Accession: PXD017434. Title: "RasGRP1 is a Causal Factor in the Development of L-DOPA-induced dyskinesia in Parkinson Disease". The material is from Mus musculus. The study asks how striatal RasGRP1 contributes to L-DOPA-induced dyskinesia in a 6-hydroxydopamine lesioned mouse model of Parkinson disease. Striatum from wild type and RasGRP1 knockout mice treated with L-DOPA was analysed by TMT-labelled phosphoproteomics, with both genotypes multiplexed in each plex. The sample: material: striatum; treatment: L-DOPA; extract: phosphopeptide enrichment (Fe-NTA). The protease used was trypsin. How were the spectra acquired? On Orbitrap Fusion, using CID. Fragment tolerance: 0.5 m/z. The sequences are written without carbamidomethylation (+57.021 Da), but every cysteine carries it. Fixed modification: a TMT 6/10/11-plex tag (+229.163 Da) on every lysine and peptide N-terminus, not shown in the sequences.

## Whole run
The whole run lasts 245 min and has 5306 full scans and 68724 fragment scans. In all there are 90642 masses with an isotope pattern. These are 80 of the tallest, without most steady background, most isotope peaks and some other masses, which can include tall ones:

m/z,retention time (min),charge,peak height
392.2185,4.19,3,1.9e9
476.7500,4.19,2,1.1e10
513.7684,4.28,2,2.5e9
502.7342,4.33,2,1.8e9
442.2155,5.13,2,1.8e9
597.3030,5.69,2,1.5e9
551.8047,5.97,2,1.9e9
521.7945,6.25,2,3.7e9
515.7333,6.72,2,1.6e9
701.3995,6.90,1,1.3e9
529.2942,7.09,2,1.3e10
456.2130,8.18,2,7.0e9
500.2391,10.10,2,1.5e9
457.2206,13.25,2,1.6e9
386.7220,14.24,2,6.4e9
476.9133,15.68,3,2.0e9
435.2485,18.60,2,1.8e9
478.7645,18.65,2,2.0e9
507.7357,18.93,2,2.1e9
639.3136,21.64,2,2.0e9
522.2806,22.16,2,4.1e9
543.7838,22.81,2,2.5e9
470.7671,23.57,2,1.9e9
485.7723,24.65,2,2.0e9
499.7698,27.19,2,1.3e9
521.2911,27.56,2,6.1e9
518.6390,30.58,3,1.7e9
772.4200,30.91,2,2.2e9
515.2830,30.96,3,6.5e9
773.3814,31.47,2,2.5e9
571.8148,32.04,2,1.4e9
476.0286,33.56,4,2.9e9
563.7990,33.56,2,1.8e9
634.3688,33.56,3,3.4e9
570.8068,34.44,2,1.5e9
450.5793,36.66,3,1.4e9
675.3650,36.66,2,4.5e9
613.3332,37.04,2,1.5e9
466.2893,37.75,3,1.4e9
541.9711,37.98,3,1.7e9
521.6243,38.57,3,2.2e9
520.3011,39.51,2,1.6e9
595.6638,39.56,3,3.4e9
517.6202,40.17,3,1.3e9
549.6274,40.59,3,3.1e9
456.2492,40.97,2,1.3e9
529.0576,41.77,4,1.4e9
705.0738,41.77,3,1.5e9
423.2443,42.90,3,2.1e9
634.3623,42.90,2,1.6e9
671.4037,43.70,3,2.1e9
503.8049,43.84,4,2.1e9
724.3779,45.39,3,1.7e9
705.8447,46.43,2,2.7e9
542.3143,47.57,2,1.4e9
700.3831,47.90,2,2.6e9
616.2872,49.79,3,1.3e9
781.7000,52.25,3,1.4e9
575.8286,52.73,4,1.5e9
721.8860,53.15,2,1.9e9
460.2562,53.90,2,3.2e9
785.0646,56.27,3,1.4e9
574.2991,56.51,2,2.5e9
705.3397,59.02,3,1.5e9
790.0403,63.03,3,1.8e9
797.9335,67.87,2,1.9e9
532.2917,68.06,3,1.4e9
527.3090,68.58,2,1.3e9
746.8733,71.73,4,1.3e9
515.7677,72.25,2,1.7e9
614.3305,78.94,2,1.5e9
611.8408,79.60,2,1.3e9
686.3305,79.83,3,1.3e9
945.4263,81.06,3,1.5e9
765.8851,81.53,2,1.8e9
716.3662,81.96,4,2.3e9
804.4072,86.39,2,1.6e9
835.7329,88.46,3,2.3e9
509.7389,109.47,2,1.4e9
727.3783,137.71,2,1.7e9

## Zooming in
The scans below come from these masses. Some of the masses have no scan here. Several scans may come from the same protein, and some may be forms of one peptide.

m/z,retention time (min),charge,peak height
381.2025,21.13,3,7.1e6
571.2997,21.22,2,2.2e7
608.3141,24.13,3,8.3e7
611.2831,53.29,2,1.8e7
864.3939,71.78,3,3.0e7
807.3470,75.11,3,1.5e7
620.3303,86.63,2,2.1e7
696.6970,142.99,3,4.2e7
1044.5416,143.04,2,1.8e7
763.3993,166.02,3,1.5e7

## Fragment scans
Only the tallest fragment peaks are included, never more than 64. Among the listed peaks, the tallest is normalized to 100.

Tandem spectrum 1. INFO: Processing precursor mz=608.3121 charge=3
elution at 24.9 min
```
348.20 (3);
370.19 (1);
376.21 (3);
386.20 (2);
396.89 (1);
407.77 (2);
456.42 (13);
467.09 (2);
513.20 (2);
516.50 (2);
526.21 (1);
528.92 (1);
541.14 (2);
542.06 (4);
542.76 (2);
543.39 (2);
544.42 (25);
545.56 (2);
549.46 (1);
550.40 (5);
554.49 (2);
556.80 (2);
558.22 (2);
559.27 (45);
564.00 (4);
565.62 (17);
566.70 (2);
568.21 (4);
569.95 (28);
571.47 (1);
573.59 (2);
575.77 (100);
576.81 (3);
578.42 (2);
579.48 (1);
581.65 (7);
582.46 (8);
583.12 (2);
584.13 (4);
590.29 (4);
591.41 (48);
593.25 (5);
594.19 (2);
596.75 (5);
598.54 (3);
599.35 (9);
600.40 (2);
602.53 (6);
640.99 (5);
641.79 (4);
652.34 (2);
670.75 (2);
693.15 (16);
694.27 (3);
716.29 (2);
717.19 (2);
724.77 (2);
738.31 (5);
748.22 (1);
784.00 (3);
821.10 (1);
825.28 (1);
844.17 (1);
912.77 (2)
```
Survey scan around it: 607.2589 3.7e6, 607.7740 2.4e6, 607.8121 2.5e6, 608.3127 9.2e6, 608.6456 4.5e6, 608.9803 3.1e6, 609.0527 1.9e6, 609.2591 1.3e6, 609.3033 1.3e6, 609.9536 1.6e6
Hits:
1. RPGQQDNSS[+79.9663]PAK | 90%
2. RPGQQDNS[+79.9663]SPAK | 5%
Peaks accounted for, taking the likeliest candidate: y(1) = 376.21, y(3) = 544.42, y(8) 2+ = 578.42, b(1) = 386.20, b(6) 2+ = 456.42, b(8) 2+ = 556.80, y(6)-H3PO4 2+ = 407.77, b(9)-H3PO4 2+ = 591.41, precursor-H3PO4 3+ = 575.77, y(3) isotope = 545.56

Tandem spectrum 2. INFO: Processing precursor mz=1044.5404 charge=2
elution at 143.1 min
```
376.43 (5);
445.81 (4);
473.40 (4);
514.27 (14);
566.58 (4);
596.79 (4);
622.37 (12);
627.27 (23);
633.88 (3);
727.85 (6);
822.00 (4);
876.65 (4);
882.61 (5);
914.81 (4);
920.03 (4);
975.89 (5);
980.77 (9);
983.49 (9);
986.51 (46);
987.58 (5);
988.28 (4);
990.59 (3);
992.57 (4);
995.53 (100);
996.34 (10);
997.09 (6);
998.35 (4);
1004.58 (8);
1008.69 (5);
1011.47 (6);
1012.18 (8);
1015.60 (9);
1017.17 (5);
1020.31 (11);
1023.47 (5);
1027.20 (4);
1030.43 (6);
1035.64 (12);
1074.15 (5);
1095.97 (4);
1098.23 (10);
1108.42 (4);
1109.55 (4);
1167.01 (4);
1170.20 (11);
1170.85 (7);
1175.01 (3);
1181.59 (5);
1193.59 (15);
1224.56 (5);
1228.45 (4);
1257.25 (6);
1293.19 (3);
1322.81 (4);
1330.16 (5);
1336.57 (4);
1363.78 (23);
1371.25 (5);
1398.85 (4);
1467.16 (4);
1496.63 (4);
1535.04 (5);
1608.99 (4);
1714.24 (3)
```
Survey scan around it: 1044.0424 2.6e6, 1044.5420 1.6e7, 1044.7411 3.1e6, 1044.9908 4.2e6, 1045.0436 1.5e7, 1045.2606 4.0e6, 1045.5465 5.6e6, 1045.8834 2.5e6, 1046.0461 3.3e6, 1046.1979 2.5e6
Hits:
1. QSS[+79.9663]LPGTGGVASDFVK | 65%
2. QS[+79.9663]SLPGTGGVASDFVK | 35%
Peaks accounted for, taking the likeliest candidate: y(1) = 376.43, y(3) = 622.37, y(11) 2+ = 633.88, y(12) = 1363.78, b(7) = 980.77, b(10) = 1193.59, b(3)-H3PO4 = 514.27, b(4)-H3PO4 = 627.27, b(7)-H3PO4 = 882.61, b(8)-NH3 = 1020.31, precursor-H3PO4 2+ = 995.53, precursor-H2O 2+ = 1035.64

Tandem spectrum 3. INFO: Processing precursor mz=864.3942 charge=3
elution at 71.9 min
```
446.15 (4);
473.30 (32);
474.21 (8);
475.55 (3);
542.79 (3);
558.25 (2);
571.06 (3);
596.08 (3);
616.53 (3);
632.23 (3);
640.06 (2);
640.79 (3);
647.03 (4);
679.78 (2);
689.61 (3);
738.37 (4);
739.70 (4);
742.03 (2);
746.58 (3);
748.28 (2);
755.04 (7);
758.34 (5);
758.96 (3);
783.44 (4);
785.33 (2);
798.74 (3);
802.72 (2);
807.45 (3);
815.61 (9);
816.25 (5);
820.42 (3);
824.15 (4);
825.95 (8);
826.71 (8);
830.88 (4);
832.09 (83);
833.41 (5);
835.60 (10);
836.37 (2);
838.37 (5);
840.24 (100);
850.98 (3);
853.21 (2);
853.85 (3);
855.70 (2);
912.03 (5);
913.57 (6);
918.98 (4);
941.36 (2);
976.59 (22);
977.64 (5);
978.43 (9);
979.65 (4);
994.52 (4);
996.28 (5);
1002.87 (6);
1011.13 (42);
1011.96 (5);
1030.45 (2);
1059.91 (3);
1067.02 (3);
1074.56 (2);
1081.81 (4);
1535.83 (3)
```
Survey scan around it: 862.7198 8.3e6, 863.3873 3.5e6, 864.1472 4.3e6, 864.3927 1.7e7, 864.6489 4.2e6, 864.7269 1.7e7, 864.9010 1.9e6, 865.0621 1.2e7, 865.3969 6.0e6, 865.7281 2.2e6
Hits:
1. TDWSSGDASRPSSDSADS[+79.9663]PK | 99%
Peaks accounted for: y(2) = 473.30, y(5) = 826.71, y(6) = 913.57, y(13) 2+ = 807.45, b(2) = 446.15, b(3) = 632.23, b(7) = 978.43, b(10) 2+ = 647.03, b(14) 2+ = 840.24, b(16) 2+ = 918.98, b(17) 2+ = 976.59, y(6)-H3PO4 = 815.61, y(13)-H3PO4 2+ = 758.34, b(18)-H3PO4 2+ = 1011.13, precursor-H3PO4 3+ = 832.09, y(2) isotope = 474.21

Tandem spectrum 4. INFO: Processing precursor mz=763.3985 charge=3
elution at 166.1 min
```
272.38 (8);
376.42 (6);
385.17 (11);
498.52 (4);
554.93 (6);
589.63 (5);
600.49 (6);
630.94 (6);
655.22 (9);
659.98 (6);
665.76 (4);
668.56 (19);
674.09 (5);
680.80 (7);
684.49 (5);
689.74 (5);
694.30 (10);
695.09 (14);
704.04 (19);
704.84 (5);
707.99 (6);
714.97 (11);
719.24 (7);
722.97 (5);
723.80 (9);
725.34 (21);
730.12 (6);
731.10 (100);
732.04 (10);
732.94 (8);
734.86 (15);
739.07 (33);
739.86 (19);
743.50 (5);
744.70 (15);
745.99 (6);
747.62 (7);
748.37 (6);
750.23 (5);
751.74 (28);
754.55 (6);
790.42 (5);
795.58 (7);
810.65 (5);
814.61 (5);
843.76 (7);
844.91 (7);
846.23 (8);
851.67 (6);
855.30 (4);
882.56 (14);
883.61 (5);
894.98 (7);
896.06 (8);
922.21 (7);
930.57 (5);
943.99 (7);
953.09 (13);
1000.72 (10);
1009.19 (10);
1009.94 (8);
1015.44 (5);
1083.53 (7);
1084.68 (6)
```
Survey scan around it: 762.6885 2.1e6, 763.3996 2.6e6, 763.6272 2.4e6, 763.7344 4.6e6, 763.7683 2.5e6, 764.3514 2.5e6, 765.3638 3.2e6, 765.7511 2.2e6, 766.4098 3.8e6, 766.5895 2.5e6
Hits:
1. DGTGLGLGGGS[+79.9663]PGASTPVLLPR | 95%
Peaks accounted for: y(3) = 385.17, y(6) = 694.30, y(7) = 795.58, y(8) = 882.56, y(15) 2+ = 723.80, b(13) 2+ = 668.56, b(14) 2+ = 704.04, b(17) 2+ = 846.23, b(18) 2+ = 896.06, b(20) 2+ = 1009.19, y(20)-H3PO4 2+ = 894.98, b(11)-H3PO4 = 1083.53, b(5)-H2O or b(14)-H3PO4 2+ = 655.22, y(14) 2+ or b(14)-H2O 2+ = 695.09, precursor-H3PO4 3+ = 731.10, y(8) isotope = 883.61, b(11)-H3PO4 isotope = 1084.68

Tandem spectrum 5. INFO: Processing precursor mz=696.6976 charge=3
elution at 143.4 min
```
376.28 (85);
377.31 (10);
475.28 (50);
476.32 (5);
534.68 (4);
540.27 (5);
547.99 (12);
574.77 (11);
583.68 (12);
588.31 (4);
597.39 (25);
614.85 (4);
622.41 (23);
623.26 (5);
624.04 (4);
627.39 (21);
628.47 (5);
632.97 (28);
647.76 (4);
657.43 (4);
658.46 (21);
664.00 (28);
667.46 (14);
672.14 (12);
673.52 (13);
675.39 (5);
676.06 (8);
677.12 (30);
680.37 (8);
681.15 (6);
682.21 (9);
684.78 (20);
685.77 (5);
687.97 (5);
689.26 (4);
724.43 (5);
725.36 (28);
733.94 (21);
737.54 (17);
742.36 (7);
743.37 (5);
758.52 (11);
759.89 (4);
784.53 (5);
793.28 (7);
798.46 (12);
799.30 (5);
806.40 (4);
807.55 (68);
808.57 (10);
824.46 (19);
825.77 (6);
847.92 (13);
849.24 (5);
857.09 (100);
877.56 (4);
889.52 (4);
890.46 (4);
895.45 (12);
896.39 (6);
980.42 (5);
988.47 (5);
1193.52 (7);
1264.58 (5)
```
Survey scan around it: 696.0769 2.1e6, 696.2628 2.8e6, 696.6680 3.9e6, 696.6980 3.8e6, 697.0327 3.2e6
Hits:
1. QS[+79.9663]SLPGTGGVASDFVK | 50%
2. QSS[+79.9663]LPGTGGVASDFVK | 40%
3. QSSLPGT[+79.9663]GGVASDFVK | 10%
Peaks accounted for, taking the likeliest candidate: y(1) = 376.28, y(2) = 475.28, y(3) = 622.41, y(4) = 737.54, y(5) = 824.46, y(6) = 895.45, y(12) 2+ = 682.21, b(4) = 725.36, b(7) = 980.42, b(9) 2+ = 547.99, b(10) = 1193.52, b(10) 2+ = 597.39, b(11) = 1264.58, b(11) 2+ = 632.97, b(13) 2+ = 733.94, b(14) 2+ = 807.55, b(15) 2+ = 857.09, y(5)-H2O = 806.40, y(6)-H2O = 877.56, y(12)-H2O 2+ = 673.52, b(5)-H3PO4 = 724.43, b(10)-H2O 2+ = 588.31, b(11)-H3PO4 2+ = 583.68, b(12)-H2O 2+ = 667.46, b(13)-H3PO4 2+ = 684.78, b(14)-H3PO4 2+ = 758.52, b(14)-H2O 2+ = 798.46, b(15)-H2O 2+ = 847.92, b(4)-H3PO4 or b(12)-H3PO4 2+ = 627.39, precursor-H3PO4 3+ = 664.00, y(1) isotope = 377.31, y(2) isotope = 476.32, y(3) isotope = 623.26, y(6) isotope = 896.39

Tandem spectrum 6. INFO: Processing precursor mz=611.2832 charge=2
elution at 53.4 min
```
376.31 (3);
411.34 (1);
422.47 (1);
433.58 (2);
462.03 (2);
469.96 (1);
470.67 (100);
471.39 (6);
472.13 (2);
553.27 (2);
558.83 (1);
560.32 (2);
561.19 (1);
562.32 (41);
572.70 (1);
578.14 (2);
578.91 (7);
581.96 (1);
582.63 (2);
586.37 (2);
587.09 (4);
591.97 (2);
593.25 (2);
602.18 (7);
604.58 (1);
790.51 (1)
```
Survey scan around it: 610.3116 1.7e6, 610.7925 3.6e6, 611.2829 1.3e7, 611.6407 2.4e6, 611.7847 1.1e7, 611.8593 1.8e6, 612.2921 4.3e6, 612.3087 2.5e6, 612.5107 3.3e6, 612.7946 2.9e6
Hits: not identified

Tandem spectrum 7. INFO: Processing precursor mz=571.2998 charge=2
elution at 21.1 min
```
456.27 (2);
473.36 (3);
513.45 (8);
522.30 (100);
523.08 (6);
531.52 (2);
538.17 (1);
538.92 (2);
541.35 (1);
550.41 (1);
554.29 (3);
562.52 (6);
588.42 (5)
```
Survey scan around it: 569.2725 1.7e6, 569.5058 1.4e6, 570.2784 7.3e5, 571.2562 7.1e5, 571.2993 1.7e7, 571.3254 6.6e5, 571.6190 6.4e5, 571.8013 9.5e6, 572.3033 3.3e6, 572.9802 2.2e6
Hits:
1. RSDS[+79.9663]LVR | 90%
Peaks accounted for: y(4) = 554.29, b(2) = 473.36, b(3) = 588.42, precursor-H3PO4 2+ = 522.30, precursor-H2O 2+ = 562.52

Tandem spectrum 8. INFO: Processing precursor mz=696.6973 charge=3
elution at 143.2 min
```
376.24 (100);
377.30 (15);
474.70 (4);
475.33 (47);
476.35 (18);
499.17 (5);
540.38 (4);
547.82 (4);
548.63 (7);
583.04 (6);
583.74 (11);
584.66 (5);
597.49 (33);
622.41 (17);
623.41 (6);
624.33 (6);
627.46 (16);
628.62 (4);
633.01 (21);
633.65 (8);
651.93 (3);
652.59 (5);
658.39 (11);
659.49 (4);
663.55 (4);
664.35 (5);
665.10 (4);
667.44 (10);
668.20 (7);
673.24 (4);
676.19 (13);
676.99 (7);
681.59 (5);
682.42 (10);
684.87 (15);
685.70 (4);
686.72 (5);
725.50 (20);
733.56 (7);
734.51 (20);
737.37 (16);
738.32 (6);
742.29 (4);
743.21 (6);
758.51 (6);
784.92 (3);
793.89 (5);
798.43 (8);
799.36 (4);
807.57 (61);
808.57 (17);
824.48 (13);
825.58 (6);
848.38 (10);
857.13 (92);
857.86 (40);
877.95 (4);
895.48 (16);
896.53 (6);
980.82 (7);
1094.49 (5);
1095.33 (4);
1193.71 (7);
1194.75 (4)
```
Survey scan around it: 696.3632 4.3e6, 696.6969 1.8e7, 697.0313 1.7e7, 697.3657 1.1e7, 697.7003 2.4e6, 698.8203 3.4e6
Hits:
1. QS[+79.9663]SLPGTGGVASDFVK | 45%
2. QSS[+79.9663]LPGTGGVASDFVK | 35%
3. QSSLPGT[+79.9663]GGVASDFVK | 20%
Peaks accounted for, taking the likeliest candidate: y(1) = 376.24, y(2) = 475.33, y(3) = 622.41, y(4) = 737.37, y(5) = 824.48, y(6) = 895.48, y(12) 2+ = 682.42, b(9) = 1094.49, b(10) 2+ = 597.49, b(11) 2+ = 633.01, b(12) 2+ = 676.19, b(14) 2+ = 807.57, b(15) 2+ = 857.13, b(11)-H3PO4 2+ = 583.74, b(12)-H3PO4 2+ = 627.46, b(12)-H2O 2+ = 667.44, b(13)-H3PO4 2+ = 684.87, b(14)-H3PO4 2+ = 758.51, b(15)-H2O 2+ or b(15)-NH3 2+ = 848.38, y(1) isotope = 377.30, y(2) isotope = 476.35, y(3) isotope = 623.41, y(4) isotope = 738.32, y(5) isotope = 825.58, y(6) isotope = 896.53, b(9) isotope = 1095.33

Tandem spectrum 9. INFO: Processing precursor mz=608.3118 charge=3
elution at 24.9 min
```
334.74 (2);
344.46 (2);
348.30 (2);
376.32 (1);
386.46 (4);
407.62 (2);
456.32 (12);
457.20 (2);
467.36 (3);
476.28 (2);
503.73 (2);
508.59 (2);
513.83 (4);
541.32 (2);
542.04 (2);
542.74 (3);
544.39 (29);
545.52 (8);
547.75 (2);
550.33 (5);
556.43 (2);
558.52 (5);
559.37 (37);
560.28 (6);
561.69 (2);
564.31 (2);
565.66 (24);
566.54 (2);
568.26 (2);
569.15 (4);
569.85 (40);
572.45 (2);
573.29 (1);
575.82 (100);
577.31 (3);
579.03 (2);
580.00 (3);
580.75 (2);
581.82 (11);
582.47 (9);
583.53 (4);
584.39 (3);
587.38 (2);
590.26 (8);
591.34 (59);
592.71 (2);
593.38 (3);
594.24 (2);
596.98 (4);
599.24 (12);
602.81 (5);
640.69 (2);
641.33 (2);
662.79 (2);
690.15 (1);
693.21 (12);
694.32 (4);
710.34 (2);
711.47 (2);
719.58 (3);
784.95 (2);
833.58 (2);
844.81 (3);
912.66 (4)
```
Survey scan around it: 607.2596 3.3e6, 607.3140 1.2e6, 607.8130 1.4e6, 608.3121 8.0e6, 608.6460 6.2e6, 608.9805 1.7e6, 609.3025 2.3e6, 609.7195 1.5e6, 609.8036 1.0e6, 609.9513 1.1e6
Same precursor as scan 1 and at about the same time. The peaks in common include scan 1's b(1), b(6) 2+ and y(3).
Hits:
1. RPGQQDNSS[+79.9663]PAK | 85%
2. RPGQQDNS[+79.9663]SPAK | 15%
Peaks accounted for, taking the likeliest candidate: y(3) = 544.39, y(6) = 912.66, y(11) 2+ = 719.58, b(1) = 386.46, b(6) 2+ = 456.32, b(9)-H3PO4 2+ = 591.34, precursor-H3PO4 3+ = 575.82, y(3) isotope = 545.52

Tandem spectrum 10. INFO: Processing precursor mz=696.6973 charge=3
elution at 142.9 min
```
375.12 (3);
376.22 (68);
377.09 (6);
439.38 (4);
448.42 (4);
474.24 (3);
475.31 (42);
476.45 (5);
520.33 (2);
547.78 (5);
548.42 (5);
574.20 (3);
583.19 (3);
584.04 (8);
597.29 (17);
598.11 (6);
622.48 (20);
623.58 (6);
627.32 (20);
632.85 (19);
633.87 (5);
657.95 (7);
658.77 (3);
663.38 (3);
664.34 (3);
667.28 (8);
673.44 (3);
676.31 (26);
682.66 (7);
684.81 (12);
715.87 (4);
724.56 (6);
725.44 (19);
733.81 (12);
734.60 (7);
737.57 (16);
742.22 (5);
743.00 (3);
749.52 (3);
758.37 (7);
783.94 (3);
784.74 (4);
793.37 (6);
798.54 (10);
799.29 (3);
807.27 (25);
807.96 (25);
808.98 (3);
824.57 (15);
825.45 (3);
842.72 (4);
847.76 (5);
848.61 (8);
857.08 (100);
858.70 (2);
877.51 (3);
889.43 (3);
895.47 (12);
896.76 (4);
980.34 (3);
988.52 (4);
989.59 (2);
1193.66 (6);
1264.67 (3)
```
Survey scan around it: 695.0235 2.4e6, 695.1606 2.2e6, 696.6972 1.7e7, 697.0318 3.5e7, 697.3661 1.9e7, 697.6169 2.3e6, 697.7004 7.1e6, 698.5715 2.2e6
Hits:
1. QS[+79.9663]SLPGTGGVASDFVK | 55%
2. QSS[+79.9663]LPGTGGVASDFVK | 45%
Peaks accounted for, taking the likeliest candidate: y(1) = 376.22, y(2) = 475.31, y(3) = 622.48, y(4) = 737.57, y(5) = 824.57, y(6) = 895.47, y(12) 2+ = 682.66, b(4) = 725.44, b(10) = 1193.66, b(10) 2+ = 597.29, b(11) = 1264.67, b(11) 2+ = 632.85, b(12) 2+ = 676.31, b(13) 2+ = 733.81, b(15) 2+ = 857.08, b(5)-H3PO4 = 724.56, b(13)-H3PO4 2+ = 684.81, b(14)-H2O 2+ = 798.54, b(12)-H3PO4 2+ or b(4)-H3PO4 = 627.32, y(1) isotope = 377.09, y(2) isotope = 476.45, y(3) isotope = 623.58, y(5) isotope = 825.45

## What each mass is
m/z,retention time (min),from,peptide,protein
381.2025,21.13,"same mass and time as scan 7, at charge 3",RSDS[+79.9663]LVR,Fhip1b (or a close relative)
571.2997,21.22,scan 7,RSDS[+79.9663]LVR,Fhip1b (or a close relative)
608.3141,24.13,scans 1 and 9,RPGQQDNSS[+79.9663]PAK (site uncertain),Wnk2
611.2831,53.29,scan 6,unknown,-
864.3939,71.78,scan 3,TDWSSGDASRPSSDSADS[+79.9663]PK,Arhgef12
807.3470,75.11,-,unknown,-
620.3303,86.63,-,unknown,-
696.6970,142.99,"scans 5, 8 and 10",QS[+79.9663]SLPGTGGVASDFVK (site uncertain),Wnk2
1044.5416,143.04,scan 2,QSS[+79.9663]LPGTGGVASDFVK (site uncertain),Wnk2
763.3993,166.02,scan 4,DGTGLGLGGGS[+79.9663]PGASTPVLLPR,Fhip1b

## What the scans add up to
- Scans 1, 2, 5, 8, 9 and 10: 2 peptides of Serine/threonine-protein kinase WNK2 (Wnk2, Q3UH66). These scans cover residues 1677-1688 and 1768-1783 of its 2149 residues.
- Scans 4 and 7: 2 peptides of FHF complex subunit HOOK-interacting protein 1B (Fhip1b, Q3U2I3). These scans cover residues 852-858 and 890-911 of its 975 residues. 1 of the peptides could also come from a close relative.